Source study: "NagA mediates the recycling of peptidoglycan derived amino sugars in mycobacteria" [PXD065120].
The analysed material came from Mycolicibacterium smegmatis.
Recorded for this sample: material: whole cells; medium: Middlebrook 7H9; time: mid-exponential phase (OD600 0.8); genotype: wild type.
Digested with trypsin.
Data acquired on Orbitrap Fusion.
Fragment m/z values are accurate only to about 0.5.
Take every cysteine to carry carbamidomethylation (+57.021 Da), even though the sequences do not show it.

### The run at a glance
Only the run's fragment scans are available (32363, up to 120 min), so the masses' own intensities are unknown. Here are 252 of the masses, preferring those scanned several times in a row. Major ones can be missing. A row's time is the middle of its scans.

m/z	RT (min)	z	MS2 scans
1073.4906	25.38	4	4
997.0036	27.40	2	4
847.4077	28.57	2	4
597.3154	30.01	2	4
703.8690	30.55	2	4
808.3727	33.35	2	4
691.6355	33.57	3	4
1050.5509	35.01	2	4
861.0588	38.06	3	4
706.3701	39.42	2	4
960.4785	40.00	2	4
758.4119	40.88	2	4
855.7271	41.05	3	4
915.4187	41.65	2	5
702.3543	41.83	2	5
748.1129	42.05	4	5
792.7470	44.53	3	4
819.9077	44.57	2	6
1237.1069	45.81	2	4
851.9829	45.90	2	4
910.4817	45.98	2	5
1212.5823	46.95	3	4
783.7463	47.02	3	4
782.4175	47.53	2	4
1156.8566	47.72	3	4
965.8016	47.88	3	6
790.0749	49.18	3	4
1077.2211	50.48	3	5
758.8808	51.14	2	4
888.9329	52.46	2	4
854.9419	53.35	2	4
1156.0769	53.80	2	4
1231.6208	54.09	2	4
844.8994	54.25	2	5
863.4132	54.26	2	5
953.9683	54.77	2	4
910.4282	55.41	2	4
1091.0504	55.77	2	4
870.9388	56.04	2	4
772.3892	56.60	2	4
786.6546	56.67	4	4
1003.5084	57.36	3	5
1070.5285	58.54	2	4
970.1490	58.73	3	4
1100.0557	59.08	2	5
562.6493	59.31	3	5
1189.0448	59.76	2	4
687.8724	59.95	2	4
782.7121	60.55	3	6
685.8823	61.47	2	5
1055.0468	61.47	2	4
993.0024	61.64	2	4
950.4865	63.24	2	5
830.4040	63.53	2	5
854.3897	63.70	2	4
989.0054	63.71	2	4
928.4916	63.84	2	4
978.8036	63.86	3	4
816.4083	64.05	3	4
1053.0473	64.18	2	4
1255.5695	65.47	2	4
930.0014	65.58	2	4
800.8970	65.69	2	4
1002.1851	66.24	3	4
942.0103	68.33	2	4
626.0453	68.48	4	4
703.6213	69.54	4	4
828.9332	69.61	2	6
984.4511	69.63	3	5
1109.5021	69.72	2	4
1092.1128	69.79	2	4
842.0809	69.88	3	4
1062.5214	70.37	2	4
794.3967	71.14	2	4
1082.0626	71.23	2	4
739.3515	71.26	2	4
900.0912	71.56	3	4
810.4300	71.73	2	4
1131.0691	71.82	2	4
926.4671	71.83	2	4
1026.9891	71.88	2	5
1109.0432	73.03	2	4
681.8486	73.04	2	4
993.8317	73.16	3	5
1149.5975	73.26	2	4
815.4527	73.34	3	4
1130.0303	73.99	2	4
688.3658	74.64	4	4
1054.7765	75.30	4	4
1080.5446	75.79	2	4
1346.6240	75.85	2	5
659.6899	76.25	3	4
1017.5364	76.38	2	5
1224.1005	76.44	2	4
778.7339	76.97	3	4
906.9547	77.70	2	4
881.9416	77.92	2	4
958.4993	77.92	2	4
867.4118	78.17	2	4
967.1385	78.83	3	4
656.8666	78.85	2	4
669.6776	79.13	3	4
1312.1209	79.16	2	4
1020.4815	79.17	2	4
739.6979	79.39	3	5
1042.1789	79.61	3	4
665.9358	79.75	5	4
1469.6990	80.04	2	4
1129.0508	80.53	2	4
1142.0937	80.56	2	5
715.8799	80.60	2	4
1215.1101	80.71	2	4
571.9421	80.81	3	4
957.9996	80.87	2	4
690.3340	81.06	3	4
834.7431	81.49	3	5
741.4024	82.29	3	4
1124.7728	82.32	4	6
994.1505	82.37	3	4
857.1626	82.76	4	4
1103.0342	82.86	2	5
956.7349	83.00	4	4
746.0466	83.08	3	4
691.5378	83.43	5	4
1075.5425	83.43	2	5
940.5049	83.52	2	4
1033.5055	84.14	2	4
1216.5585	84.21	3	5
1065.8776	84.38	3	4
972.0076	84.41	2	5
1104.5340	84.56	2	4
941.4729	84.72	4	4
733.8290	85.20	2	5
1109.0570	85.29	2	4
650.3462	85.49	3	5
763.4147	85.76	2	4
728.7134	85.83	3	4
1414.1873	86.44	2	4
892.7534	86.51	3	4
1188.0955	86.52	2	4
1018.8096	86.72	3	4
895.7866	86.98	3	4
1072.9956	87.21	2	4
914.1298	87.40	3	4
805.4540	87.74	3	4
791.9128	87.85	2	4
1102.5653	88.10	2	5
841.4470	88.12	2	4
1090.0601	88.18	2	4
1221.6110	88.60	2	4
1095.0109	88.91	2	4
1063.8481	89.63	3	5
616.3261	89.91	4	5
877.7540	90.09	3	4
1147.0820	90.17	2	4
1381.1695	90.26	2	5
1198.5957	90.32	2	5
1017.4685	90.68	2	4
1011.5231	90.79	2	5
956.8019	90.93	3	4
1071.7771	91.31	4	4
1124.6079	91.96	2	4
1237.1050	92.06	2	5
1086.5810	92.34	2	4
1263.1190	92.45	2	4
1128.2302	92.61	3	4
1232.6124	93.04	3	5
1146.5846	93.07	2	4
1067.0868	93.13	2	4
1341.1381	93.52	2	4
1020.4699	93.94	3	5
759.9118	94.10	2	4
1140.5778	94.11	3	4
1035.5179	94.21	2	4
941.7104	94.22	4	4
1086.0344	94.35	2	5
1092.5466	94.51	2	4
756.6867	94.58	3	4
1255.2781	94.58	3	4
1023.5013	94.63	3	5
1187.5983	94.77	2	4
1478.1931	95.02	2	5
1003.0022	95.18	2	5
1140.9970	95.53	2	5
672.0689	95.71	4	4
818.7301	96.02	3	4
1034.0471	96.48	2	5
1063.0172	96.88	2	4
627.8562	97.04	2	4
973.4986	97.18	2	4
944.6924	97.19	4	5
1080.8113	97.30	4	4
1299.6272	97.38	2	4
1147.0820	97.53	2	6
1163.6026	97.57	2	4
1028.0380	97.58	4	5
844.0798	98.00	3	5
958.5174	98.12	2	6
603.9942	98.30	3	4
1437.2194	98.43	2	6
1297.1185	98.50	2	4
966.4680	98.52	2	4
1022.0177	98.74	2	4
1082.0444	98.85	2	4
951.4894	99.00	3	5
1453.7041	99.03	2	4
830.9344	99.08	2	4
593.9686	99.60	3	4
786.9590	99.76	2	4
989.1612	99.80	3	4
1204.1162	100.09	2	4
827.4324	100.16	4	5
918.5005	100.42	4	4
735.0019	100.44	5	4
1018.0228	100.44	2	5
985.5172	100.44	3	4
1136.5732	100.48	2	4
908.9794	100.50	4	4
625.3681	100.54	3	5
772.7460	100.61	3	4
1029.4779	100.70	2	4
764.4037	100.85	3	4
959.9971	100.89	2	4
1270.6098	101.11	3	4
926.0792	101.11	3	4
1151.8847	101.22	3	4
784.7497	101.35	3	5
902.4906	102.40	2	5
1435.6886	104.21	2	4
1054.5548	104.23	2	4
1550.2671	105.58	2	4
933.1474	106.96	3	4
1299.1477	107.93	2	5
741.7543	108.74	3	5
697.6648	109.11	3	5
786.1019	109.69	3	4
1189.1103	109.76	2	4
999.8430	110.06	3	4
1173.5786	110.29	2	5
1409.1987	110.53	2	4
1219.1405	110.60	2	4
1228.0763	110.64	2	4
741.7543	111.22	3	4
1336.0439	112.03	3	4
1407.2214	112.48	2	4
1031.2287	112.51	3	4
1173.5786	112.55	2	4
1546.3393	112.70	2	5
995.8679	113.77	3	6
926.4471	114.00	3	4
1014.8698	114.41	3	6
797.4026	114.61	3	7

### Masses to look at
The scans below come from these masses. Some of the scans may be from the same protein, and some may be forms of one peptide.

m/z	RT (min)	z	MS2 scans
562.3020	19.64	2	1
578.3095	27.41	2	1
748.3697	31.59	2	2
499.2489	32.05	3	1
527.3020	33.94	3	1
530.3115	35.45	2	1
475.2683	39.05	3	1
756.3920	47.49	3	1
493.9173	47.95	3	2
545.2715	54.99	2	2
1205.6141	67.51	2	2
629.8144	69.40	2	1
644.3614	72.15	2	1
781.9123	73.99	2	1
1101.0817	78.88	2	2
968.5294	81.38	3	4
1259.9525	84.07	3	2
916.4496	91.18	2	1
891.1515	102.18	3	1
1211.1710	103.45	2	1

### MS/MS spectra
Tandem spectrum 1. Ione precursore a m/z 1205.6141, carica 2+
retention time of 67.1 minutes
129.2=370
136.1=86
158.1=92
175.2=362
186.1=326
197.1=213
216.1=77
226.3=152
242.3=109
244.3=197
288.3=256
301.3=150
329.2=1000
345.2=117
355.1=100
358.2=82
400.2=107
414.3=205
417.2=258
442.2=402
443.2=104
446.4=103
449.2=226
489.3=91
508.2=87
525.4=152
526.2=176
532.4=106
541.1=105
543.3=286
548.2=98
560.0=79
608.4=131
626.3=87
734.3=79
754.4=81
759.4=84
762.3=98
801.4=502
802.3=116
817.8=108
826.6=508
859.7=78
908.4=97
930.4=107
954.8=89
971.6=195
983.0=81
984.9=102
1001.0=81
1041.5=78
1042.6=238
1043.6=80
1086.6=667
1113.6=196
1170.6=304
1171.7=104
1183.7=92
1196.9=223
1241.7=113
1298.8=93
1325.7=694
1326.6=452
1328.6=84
Ions assigned:
175.2 y(1) +R
288.3 y(2) +L
417.2 y(3) +E
801.4 y(7)
971.6 y(9) +GL
1042.6 y(10) +A
1113.6 y(11) +A
1170.6 y(12) +G
1241.7 y(13) +A
1298.8 y(14) +G
762.3 y(16) 2+ +PQ
826.6 y(17) 2+ +K
1041.5 y(21) 2+
329.2 b(3) +[Acetyl]-TAN
442.2 b(4) +I
543.3 b(5) +T
759.4 b(7) +TD
158.1 y(1)-NH3
400.2 y(3)-NH3
197.1 b(2)-H2O
526.2 b(5)-NH3
626.3 b(6)-H2O
301.3 a(3)
414.3 a(4)
1196.9 parent-H2O 2+
443.2 b(4) iso1
802.3 y(7) iso1
1043.6 y(10) iso1
1171.7 y(12) iso1
Call: [Acetyl]-TANITTDKPQGAGAAGLPTADELR 99%

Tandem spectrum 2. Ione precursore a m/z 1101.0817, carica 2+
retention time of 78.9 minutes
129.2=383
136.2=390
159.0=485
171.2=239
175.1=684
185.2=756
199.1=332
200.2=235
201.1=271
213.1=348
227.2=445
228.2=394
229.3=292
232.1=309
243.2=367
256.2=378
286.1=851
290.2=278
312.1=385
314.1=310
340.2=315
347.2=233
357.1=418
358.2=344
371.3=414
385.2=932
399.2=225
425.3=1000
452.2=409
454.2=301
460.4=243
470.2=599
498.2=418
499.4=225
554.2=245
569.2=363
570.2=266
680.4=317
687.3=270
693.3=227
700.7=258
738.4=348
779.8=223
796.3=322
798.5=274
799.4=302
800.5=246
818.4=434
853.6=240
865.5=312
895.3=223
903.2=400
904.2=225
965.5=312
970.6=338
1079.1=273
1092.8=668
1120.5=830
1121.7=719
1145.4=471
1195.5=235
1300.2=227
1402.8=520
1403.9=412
Ions assigned:
175.1 y(1) +R
312.1 y(2) +H
425.3 y(3) +L
738.4 y(6) +VVD
853.6 y(7) +D
1120.5 y(10) +PGL
1402.8 y(13) +PAN
286.1 b(3) +ADV
385.2 b(4) +V
498.2 b(5) +L
569.2 b(6) +A
799.4 b(8) +ET
680.4 b(7)-H2O
159.0 a(2)
1403.9 y(13) iso1
Call: ADVVLAETPANPGLDVVDLHR 99%

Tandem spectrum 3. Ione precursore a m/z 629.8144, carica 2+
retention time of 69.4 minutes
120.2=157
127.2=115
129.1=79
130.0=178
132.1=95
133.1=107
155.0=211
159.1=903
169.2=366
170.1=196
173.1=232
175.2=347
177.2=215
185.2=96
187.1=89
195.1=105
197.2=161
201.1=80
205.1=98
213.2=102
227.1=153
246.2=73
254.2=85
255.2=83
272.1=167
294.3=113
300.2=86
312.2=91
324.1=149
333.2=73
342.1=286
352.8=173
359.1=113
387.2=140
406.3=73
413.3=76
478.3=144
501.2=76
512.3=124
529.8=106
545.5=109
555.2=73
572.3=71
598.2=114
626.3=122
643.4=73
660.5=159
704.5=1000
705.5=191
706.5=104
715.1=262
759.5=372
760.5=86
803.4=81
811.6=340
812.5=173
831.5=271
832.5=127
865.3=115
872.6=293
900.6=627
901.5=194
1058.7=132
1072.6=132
Ions assigned:
175.2 y(1) +R
478.3 y(4) +GFV
704.5 y(6) +PE
352.8 y(6) 2+
803.4 y(7) +V
900.6 y(8) +P
1072.6 y(10) +GD
359.1 b(3) +WGD
555.2 b(5) +PV
120.2 imm. F
705.5 y(6) iso1
901.5 y(8) iso1
Call: WGDPVPEGFVR 99%

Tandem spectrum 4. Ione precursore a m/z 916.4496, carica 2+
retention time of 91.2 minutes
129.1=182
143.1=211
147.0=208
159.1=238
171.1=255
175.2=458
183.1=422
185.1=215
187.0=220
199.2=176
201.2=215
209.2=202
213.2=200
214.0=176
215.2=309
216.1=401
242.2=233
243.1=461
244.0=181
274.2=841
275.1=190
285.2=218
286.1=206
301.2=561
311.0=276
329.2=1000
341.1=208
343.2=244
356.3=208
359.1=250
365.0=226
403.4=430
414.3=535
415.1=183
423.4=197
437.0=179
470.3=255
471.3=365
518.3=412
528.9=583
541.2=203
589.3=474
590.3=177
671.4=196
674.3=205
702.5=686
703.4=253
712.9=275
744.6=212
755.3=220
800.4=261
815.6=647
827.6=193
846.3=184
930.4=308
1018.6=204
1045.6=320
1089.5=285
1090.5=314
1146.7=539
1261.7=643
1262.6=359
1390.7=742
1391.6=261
Ions assigned:
175.2 y(1) +R
403.4 y(3) +VE
518.3 y(4) +D
589.3 y(5) +A
702.5 y(6) +L
815.6 y(7) +L
930.4 y(8) +D
1045.6 y(9) +D
1146.7 y(10) +T
1261.7 y(11) +D
1390.7 y(12) +E
201.2 b(2) +IS
329.2 b(4) +AG
183.1 b(2)-H2O
590.3 y(5) iso1
703.4 y(6) iso1
1262.6 y(11) iso1
1391.6 y(12) iso1
Call: ISAGIEDTDDLLADVER 99%

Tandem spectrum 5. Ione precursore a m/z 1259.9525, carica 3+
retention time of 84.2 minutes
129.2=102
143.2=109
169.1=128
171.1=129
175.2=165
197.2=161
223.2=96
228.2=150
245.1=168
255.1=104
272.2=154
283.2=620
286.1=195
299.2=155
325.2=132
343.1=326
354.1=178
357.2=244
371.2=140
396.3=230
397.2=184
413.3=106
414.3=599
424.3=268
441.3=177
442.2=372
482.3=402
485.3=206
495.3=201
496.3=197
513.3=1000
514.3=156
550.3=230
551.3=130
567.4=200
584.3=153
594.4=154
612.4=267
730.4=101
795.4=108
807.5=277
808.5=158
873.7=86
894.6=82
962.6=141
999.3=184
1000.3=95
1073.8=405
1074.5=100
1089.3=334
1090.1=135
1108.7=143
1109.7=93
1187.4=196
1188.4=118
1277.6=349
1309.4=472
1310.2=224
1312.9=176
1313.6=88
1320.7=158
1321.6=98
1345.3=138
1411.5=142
Ions assigned:
175.2 y(1) +R
482.3 y(4) +SYG
807.5 y(7) +PLD
1108.7 y(10) +ATE
1320.7 y(12) +PD
1089.3 y(20) 2+
1187.4 y(22) 2+ +PV
1309.4 y(24) 2+ +PM[Oxidation]
171.1 b(2) +AV
228.2 b(3) +G
442.2 b(5) +VD
513.3 b(6) +A
894.6 b(10)
424.3 b(5)-H2O
495.3 b(6)-H2O
594.4 b(7)-H2O
143.2 a(2)
414.3 a(5)
485.3 a(6)
299.2 y(5) 2+ or a(4)
612.4 b(7) or y(11) 2+
514.3 b(6) iso1
808.5 y(7) iso1
1109.7 y(10) iso1
1321.6 y(12) iso1
Call: AVGVDAVPGQPVAPM[Oxidation]PVPASTYHLSPDATEPLDSYGR 90%

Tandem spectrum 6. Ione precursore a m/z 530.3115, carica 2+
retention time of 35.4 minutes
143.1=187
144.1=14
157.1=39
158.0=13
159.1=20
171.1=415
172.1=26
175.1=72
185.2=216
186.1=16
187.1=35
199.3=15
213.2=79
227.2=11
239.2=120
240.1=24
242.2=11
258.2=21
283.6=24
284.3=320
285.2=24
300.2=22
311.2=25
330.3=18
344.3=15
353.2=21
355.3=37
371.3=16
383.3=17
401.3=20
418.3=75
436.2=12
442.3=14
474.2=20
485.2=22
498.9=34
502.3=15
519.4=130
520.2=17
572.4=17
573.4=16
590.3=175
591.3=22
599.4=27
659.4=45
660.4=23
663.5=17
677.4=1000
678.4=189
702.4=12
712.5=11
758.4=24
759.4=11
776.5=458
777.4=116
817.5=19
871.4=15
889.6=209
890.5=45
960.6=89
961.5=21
Ions assigned:
175.1 y(1) +R
418.3 y(4) +GSV
519.4 y(5) +T
590.3 y(6) +A
677.4 y(7) +S
776.5 y(8) +V
889.6 y(9) +L
960.6 y(10) +A
171.1 b(2) +VA
284.3 b(3) +L
157.1 y(1)-H2O
659.4 y(7)-H2O
143.1 a(2)
355.3 a(4)
520.2 y(5) iso1
591.3 y(6) iso1
678.4 y(7) iso1
777.4 y(8) iso1
890.5 y(9) iso1
961.5 y(10) iso1
Call: VALVSATGSVR 99%

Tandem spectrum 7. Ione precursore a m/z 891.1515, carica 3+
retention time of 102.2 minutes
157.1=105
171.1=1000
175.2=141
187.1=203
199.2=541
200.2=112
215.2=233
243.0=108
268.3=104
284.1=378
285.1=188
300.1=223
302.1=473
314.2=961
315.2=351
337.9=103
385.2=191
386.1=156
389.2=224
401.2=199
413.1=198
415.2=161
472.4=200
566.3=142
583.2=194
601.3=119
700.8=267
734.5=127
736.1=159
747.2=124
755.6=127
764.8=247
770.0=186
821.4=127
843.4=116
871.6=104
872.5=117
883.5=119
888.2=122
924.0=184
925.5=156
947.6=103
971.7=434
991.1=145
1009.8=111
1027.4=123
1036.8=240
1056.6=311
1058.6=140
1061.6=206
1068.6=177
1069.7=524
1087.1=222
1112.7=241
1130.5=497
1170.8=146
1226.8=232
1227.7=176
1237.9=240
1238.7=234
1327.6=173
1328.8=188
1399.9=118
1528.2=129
Ions assigned:
175.2 y(1) +R
401.2 y(3) +LL
472.4 y(4) +A
1068.6 y(9)
1226.8 y(11) +GT
1327.6 y(12) +T
764.8 y(14) 2+ +EA
821.4 y(15) 2+ +I
871.6 y(16) 2+ +T
1130.5 y(21) 2+
199.2 b(2) +VV
314.2 b(3) +D
157.1 y(1)-H2O
755.6 y(14)-H2O 2+
1170.8 y(22)-H2O 2+
171.1 a(2)
601.3 b(6) or y(5)
971.7 y(18) 2+ or y(8)
1227.7 y(11) iso1
Call: VVDVSTESLTIEATGTPEKLEALLR 98%

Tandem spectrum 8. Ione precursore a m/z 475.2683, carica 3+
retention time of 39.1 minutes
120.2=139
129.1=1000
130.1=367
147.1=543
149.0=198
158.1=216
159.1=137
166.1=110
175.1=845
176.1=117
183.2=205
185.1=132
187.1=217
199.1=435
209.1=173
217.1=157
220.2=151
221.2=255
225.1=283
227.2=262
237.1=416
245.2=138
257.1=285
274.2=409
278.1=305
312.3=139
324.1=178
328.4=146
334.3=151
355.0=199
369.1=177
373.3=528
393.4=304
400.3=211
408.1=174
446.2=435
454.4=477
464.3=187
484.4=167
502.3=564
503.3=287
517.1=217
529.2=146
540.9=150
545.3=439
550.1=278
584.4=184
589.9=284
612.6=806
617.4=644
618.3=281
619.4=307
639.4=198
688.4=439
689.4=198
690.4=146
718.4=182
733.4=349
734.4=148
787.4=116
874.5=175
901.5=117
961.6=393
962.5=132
Ions assigned:
175.1 y(1) +R
274.2 y(2) +V
373.3 y(3) +V
502.3 y(4) +E
617.4 y(5) +D
688.4 y(6) +A
787.4 y(7) +V
874.5 y(8) +S
961.6 y(9) +S
550.1 y(10) 2+ +H
400.3 y(11) 3+ +V
227.2 b(2) +LI
484.4 y(4)-H2O
199.1 a(2)
618.3 y(5) iso1
689.4 y(6) iso1
962.5 y(9) iso1
Call: LIVHSSVADEVVR 99%

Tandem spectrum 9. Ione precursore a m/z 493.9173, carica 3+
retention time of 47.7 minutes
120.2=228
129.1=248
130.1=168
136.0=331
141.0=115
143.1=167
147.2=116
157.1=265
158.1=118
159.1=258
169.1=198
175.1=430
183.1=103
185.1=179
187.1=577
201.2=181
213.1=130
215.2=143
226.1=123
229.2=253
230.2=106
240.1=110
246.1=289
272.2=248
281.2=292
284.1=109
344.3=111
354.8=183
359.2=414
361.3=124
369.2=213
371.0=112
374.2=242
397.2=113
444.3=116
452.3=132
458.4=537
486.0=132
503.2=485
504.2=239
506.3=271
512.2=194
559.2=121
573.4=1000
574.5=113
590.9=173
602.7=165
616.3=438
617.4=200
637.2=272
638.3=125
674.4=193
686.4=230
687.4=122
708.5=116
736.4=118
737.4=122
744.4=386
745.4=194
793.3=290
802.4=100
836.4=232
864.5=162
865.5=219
Ions assigned:
175.1 y(1) +R
246.1 y(2) +A
374.2 y(3) +Q
503.2 y(4) +E
616.3 y(5) +L
344.3 y(6) 2+ +A
744.4 y(7) +G
506.3 b(4)
637.2 b(5) +M
736.4 b(6) +V
793.3 b(7) +G
397.2 b(7) 2+
157.1 y(1)-H2O
136.0 imm. Y
617.4 y(5) iso1
638.3 b(5) iso1
745.4 y(7) iso1
Call: AYRDMVGALEQAR 99%

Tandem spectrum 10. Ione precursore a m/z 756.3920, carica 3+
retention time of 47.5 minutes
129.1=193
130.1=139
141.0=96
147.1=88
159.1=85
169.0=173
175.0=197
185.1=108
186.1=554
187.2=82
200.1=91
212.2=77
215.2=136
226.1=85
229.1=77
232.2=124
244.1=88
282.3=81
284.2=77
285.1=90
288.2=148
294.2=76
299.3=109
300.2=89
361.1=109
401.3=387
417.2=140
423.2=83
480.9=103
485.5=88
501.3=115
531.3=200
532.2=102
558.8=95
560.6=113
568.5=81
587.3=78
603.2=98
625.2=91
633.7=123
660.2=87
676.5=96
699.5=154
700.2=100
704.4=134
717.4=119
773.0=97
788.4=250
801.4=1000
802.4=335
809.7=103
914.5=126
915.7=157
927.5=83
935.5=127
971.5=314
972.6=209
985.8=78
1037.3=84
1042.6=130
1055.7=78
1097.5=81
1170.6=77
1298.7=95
Against scan 1, this peptide measures about 143.06 Da lighter. The peaks in common include scan 1's y(1), y(2), y(3), y(7), y(9), y(10), y(12) and y(14). Moved by the same mass: scan 1's b(3) to 186.1 (b(2) here), b(4) to 299.3 (b(3) here).
Ions assigned:
175.0 y(1) +R
288.2 y(2) +L
417.2 y(3) +E
532.2 y(4) +D
603.2 y(5) +A
704.4 y(6) +T
801.4 y(7) +P
401.3 y(7) 2+
914.5 y(8) +L
971.5 y(9) +G
1042.6 y(10) +A
1170.6 y(12) +GA
1298.7 y(14) +GA
186.1 b(2) +AN
299.3 b(3) +I
501.3 b(5) +TT
485.5 b(9) 2+
1097.5 b(11) +GA
802.4 y(7) iso1
972.6 y(9) iso1
Call: ANITTDKPQGAGAAGLPTADELR 99%

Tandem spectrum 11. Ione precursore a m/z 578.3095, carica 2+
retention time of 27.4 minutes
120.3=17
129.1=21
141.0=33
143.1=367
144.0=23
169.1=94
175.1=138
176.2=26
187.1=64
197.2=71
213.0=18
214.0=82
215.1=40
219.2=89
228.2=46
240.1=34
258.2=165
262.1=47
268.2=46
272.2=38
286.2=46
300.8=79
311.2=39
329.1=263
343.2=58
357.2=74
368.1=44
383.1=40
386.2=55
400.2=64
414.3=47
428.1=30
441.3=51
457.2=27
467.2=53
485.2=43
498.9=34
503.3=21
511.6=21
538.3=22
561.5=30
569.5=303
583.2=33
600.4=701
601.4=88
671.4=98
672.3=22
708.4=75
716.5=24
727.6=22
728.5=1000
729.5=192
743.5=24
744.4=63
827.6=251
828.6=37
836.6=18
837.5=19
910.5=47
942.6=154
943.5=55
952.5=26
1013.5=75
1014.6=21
Ions assigned:
175.1 y(1) +R
262.1 y(2) +S
503.3 y(5) +AAV
600.4 y(6) +P
300.8 y(6) 2+
671.4 y(7) +A
728.5 y(8) +G
827.6 y(9) +V
942.6 y(10) +D
1013.5 y(11) +A
143.1 b(2) +AA
214.0 b(3) +A
329.1 b(4) +D
485.2 b(6) +VG
343.2 y(3)-H2O
311.2 b(4)-H2O
467.2 b(6)-H2O
538.3 b(7)-H2O
400.2 a(5)
569.5 parent-H2O 2+
601.4 y(6) iso1
672.3 y(7) iso1
729.5 y(8) iso1
828.6 y(9) iso1
943.5 y(10) iso1
1014.6 y(11) iso1
Call: AAADVGAPAAVSR 99%

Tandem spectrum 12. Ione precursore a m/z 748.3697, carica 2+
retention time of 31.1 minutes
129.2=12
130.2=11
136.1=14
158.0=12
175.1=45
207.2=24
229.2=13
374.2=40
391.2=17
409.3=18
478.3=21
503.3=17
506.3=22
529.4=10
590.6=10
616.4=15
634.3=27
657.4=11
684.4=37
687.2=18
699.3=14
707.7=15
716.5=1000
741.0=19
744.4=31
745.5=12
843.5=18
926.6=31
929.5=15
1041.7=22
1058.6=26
Relative to scan 9, the neutral mass is about 15.99 Da heavier. The peaks in common include scan 9's b(4), y(1) and y(7).
Ions assigned:
175.1 y(1) +R
744.4 y(7)
506.3 b(4)
207.2 a(2)
478.3 a(4)
745.5 y(7) iso1
Call: AYRDM[Oxidation]VGALEQAR 90%

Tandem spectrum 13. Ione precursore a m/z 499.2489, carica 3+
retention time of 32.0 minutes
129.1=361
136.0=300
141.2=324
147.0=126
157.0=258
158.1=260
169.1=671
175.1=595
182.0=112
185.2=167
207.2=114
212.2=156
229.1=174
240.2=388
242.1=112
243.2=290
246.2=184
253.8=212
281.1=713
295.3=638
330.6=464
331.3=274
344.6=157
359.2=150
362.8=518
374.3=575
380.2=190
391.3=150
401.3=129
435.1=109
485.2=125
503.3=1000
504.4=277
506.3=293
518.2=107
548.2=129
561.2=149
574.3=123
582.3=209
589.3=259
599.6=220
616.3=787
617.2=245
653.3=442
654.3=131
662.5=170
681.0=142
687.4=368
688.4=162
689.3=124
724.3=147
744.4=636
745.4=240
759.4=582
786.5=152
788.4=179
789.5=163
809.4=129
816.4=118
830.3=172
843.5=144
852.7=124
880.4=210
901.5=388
Same neutral mass as scan 12, at another charge. Recurring here: that scan's b(4), y(1) and y(7).
Ions assigned:
175.1 y(1) +R
246.2 y(2) +A
374.3 y(3) +Q
503.3 y(4) +E
616.3 y(5) +L
687.4 y(6) +A
744.4 y(7) +G
843.5 y(8) +V
391.3 b(3) +AYR
506.3 b(4) +D
253.8 b(4) 2+
653.3 b(5) +M[Oxidation]
809.4 b(7) +VG
880.4 b(8) +A
158.1 y(1)-NH3
229.1 y(2)-NH3
485.2 y(4)-H2O
207.2 a(2)
136.0 imm. Y
504.4 y(4) iso1
617.2 y(5) iso1
654.3 b(5) iso1
688.4 y(6) iso1
745.4 y(7) iso1
Call: AYRDM[Oxidation]VGALEQAR 99%

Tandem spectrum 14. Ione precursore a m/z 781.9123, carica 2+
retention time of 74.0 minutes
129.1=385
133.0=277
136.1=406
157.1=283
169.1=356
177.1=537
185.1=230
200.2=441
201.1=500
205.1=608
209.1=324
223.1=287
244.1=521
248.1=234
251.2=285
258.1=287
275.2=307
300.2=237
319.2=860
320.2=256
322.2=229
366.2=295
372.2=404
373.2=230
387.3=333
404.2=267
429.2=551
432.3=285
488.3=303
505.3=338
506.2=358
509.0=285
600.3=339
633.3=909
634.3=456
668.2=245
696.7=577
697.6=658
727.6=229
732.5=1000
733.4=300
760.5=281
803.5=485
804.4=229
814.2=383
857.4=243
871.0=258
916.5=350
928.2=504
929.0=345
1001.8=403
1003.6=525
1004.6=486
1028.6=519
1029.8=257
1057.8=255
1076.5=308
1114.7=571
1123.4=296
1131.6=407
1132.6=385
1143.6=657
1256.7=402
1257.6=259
Ions assigned:
275.2 y(2) +QK
404.2 y(3) +E
505.3 y(4) +T
633.3 y(6) +GA
732.5 y(7) +V
803.5 y(8) +A
916.5 y(9) +L
1003.6 y(10) +S
1131.6 y(11) +Q
205.1 b(2) +GF
319.2 b(3) +N
432.3 b(4) +I
760.5 b(7) +QSL
129.1 y(1)-H2O
258.1 y(2)-NH3
177.1 a(2)
634.3 y(6) iso1
733.4 y(7) iso1
804.4 y(8) iso1
Call: GFNIQSLAVGATEQK 99%

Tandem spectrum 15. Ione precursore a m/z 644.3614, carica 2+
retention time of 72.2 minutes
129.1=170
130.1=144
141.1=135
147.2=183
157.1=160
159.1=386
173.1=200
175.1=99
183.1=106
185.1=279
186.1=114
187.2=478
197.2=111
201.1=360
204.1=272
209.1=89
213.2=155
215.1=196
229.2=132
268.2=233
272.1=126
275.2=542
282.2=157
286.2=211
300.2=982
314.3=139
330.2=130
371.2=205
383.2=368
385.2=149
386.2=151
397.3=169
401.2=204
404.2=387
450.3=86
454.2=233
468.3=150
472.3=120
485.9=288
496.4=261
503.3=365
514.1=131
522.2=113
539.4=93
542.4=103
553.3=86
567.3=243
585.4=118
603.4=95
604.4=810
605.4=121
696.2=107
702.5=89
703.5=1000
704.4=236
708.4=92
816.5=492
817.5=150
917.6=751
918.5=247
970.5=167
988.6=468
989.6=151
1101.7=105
Ions assigned:
147.2 y(1) +K
204.1 y(2) +G
275.2 y(3) +A
404.2 y(4) +E
503.3 y(5) +V
604.4 y(6) +T
703.5 y(7) +V
816.5 y(8) +L
917.6 y(9) +T
988.6 y(10) +A
1101.7 y(11) +L
187.2 b(2) +AD
300.2 b(3) +L
371.2 b(4) +A
472.3 b(5) +T
585.4 b(6) +L
129.1 y(1)-H2O
386.2 y(4)-H2O
282.2 b(3)-H2O
454.2 b(5)-H2O
567.3 b(6)-H2O
159.1 a(2)
272.1 a(3)
605.4 y(6) iso1
704.4 y(7) iso1
817.5 y(8) iso1
918.5 y(9) iso1
989.6 y(10) iso1
Call: ADLATLVTVEAGK 99%

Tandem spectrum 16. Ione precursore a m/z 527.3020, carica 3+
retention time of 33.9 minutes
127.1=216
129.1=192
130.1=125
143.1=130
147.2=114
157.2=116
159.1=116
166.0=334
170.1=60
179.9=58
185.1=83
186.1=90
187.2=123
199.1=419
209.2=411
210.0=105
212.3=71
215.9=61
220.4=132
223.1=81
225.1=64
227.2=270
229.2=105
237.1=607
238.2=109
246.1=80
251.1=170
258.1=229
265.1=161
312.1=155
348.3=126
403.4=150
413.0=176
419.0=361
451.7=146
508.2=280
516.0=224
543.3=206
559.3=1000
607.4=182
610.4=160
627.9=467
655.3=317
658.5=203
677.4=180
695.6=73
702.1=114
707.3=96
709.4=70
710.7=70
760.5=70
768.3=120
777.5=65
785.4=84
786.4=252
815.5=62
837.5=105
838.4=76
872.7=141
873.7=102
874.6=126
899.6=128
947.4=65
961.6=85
Against scan 8, the neutral mass is about 156.10 Da heavier. Shared peaks include scan 8's b(2). Shifted by that mass, divided by the ion's charge: scan 8's y(4) to 658.5 (y(5) here), y(10) 2+ to 627.9 (y(11) 2+ here).
Ions assigned:
166.0 y(2) 2+ +RR
215.9 y(3) 2+ +V
265.1 y(4) 2+ +V
658.5 y(5) +E
516.0 y(9) 2+
559.3 y(10) 2+ +S
627.9 y(11) 2+ +H
419.0 y(11) 3+
677.4 y(12) 2+ +V
227.2 b(2) +LI
157.2 y(1)-H2O
209.2 b(2)-H2O
199.1 a(2)
Call: LIVHSSVADEVVRR 99%

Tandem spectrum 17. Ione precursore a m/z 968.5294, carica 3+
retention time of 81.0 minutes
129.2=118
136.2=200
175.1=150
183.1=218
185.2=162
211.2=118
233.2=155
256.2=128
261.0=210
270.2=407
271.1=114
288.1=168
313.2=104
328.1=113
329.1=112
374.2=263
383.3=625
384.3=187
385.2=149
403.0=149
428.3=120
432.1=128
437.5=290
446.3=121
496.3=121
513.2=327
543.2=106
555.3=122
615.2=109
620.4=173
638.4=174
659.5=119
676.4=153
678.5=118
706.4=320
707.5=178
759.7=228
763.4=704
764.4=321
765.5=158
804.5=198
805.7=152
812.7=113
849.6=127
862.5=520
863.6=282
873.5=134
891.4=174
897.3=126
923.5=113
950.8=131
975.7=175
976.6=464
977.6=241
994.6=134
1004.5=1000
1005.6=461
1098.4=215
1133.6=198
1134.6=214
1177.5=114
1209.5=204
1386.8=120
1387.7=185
Ions assigned:
175.1 y(1) +R
383.3 y(3) +HA
496.3 y(4) +I
706.4 y(6) +PL
763.4 y(7) +G
862.5 y(8) +V
975.7 y(9) +L
1133.6 y(11) +GT
759.7 y(15) 2+
950.8 y(19) 2+
256.2 b(2) +RV
513.2 b(5) +VSA
676.4 b(6) +Y
804.5 b(7) +Q
403.0 b(7) 2+
891.4 b(8) +S
446.3 b(8) 2+
1004.5 b(9) +L
1386.8 b(13)
873.5 b(8)-H2O
812.7 b(16)-H2O 2+
136.2 imm. Y
384.3 y(3) iso1
707.5 y(6) iso1
764.4 y(7) iso1
863.6 y(8) iso1
1005.6 b(9) iso1
Call: RVVSAYQSLPIGDPSAEGTLVGPLIHAR 99%

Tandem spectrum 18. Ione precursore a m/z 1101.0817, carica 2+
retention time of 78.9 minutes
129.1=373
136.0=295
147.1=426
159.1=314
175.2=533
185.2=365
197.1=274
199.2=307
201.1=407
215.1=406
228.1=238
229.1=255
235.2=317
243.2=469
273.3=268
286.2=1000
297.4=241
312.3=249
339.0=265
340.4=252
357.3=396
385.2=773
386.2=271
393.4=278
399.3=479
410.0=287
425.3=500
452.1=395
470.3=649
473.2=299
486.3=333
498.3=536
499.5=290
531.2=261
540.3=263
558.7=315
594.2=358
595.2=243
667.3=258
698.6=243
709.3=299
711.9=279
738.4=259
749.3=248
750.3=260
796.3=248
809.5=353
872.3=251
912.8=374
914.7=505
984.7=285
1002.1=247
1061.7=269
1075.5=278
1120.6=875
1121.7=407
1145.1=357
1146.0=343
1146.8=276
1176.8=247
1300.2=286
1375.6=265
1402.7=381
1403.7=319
Same precursor as scan 2 and at about the same time. Recurring here: that scan's b(4), b(5), y(1), y(2), y(3), y(6), y(10) and y(13).
Ions assigned:
175.2 y(1) +R
312.3 y(2) +H
425.3 y(3) +L
540.3 y(4) +D
738.4 y(6) +VV
1120.6 y(10)
1402.7 y(13) +PAN
286.2 b(3) +ADV
385.2 b(4) +V
498.3 b(5) +L
698.6 b(7) +AE
159.1 a(2)
357.3 a(4)
470.3 a(5)
386.2 b(4) iso1
1121.7 y(10) iso1
1403.7 y(13) iso1
Call: ADVVLAETPANPGLDVVDLHR 99%

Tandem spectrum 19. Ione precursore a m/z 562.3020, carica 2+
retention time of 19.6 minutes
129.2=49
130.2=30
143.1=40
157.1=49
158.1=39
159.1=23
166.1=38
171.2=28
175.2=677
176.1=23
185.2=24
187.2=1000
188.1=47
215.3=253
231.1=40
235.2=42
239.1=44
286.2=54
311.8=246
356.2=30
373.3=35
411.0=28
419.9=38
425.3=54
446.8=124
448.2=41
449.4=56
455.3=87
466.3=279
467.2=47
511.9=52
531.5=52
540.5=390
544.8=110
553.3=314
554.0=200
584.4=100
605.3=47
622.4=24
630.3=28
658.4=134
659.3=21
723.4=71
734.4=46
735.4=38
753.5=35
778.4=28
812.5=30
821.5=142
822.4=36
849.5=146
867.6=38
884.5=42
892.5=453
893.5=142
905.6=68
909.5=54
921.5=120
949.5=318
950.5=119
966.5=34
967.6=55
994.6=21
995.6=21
Ions assigned:
175.2 y(1) +R
466.3 y(4) +PGH
622.4 y(5) +R
311.8 y(5) 2+
909.5 y(8) +ASE
455.3 y(8) 2+
511.9 y(9) 2+ +I
215.3 b(2) +TI
286.2 b(3) +A
373.3 b(4) +S
658.4 b(6) +ER
812.5 b(8) +PG
949.5 b(9) +H
157.1 y(1)-H2O
448.2 y(4)-H2O
449.4 y(4)-NH3
605.3 y(5)-NH3
734.4 y(6)-NH3
821.5 y(7)-NH3
892.5 y(8)-NH3
187.2 a(2)
921.5 a(9)
553.3 parent-H2O 2+
467.2 y(4) iso1
659.3 b(6) iso1
822.4 y(7)-NH3 iso1
893.5 y(8)-NH3 iso1
950.5 b(9) iso1
Call: TIASERPGHR 99%

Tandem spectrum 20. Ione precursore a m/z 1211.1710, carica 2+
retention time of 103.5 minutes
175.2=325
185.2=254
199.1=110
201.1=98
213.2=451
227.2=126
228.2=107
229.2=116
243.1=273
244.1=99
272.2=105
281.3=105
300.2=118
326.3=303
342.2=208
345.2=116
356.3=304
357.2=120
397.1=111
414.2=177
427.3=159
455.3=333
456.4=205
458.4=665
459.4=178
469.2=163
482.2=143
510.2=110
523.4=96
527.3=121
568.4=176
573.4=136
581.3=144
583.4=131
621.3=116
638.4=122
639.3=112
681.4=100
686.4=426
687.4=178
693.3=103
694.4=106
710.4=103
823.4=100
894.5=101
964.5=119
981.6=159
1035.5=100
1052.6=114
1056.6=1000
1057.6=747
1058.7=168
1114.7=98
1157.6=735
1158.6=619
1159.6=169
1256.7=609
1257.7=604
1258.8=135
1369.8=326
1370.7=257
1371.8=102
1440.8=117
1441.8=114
Ions assigned:
175.2 y(1) +R
345.2 y(3) +AV
458.4 y(4) +L
573.4 y(5) +D
686.4 y(6) +L
1056.6 y(10)
1157.6 y(11) +T
1256.7 y(12) +V
1369.8 y(13) +I
1440.8 y(14) +A
213.2 b(2) +VL
326.3 b(3) +L
455.3 b(4) +E
568.4 b(5) +L
981.6 b(10)
1052.6 b(11) +A
964.5 b(10)-NH3
1035.5 b(11)-NH3
185.2 a(2)
427.3 a(4)
459.4 y(4) iso1
687.4 y(6) iso1
1057.6 y(10) iso1
1158.6 y(11) iso1
1257.7 y(12) iso1
1370.7 y(13) iso1
1441.8 y(14) iso1
Call: VLLELGGNNAAIVTPSADLDLAVR 99%

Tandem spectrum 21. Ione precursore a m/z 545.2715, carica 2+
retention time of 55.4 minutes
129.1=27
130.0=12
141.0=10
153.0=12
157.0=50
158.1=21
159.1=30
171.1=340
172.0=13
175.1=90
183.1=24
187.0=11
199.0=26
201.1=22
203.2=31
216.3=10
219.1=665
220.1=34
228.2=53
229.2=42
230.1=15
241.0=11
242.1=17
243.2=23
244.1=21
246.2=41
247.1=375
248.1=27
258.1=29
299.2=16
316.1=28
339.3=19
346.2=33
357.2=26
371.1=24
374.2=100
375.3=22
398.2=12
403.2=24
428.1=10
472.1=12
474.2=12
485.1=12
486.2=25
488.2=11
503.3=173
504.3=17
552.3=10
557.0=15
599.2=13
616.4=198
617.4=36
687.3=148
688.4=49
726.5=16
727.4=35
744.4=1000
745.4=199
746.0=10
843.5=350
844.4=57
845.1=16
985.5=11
Against scan 9, the neutral mass is about 390.20 Da lighter. The peaks in common include scan 9's y(1), y(2), y(3), y(4), y(5) and y(7). Moved by the same mass: that scan's b(5) to 247.1 (b(2) here), b(6) to 346.2 (b(3) here), b(7) to 403.2 (b(4) here).
Ions assigned:
175.1 y(1) +R
246.2 y(2) +A
374.2 y(3) +Q
503.3 y(4) +E
616.4 y(5) +L
687.3 y(6) +A
744.4 y(7) +G
843.5 y(8) +V
247.1 b(2) +DM
346.2 b(3) +V
403.2 b(4) +G
474.2 b(5) +A
844.4 b(8) +LEQ
157.0 y(1)-H2O
228.2 y(2)-H2O
357.2 y(3)-NH3
486.2 y(4)-NH3
727.4 y(7)-NH3
219.1 a(2)
504.3 y(4) iso1
617.4 y(5) iso1
745.4 y(7) iso1
Call: DMVGALEQAR 99%

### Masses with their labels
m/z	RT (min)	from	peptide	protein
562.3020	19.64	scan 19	TIASERPGHR	pcd
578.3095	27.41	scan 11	AAADVGAPAAVSR	pcd
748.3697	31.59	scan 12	AYRDM[Oxidation]VGALEQAR	pcd
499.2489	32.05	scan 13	AYRDM[Oxidation]VGALEQAR	pcd
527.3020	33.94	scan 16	LIVHSSVADEVVRR	pcd
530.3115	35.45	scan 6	VALVSATGSVR	pcd
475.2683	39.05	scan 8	LIVHSSVADEVVR	pcd
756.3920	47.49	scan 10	ANITTDKPQGAGAAGLPTADELR	pcd
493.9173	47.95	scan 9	AYRDMVGALEQAR	pcd
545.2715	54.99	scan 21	DMVGALEQAR	pcd
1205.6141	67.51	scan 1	[Acetyl]-TANITTDKPQGAGAAGLPTADELR	pcd
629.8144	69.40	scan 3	WGDPVPEGFVR	Cys/Met metabolism pyridoxal-phosphate-dependent enzyme (I7FZX1)
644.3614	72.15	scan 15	ADLATLVTVEAGK	pcd
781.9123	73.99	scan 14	GFNIQSLAVGATEQK	ilvH
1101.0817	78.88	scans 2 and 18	ADVVLAETPANPGLDVVDLHR	Cys/Met metabolism pyridoxal-phosphate-dependent enzyme (I7FZX1)
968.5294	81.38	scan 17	RVVSAYQSLPIGDPSAEGTLVGPLIHAR	pcd
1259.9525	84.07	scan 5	AVGVDAVPGQPVAPM[Oxidation]PVPASTYHLSPDATEPLDSYGR	Cys/Met metabolism pyridoxal-phosphate-dependent enzyme (I7FZX1)
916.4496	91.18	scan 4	ISAGIEDTDDLLADVER	Cys/Met metabolism pyridoxal-phosphate-dependent enzyme (I7FZX1)
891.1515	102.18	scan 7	VVDVSTESLTIEATGTPEKLEALLR	ilvH
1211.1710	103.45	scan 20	VLLELGGNNAAIVTPSADLDLAVR	pcd

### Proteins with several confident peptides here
- Scans 1, 6, 8, 9, 10, 11, 12, 13, 15, 16, 17, 19, 20 and 21: 12 peptides of aldehyde dehydrogenase (NAD(+)) (pcd, I7G4T8). These scans cover residues 2-25, 112-124, 154-163, 223-235, 253-263, 279-302 and 322-375 of its 527 residues.
- Scans 2, 3, 4, 5 and 18: 4 peptides of Cys/Met metabolism pyridoxal-phosphate-dependent enzyme (MSMEI_2334, I7FZX1). These scans cover residues 14-50, 136-156 and 337-364 of its 369 residues.
- Scans 7 and 14: 2 peptides of Acetolactate synthase small subunit (ilvH, A0QUX7). These scans cover residues 32-46 and 117-141 of its 170 residues.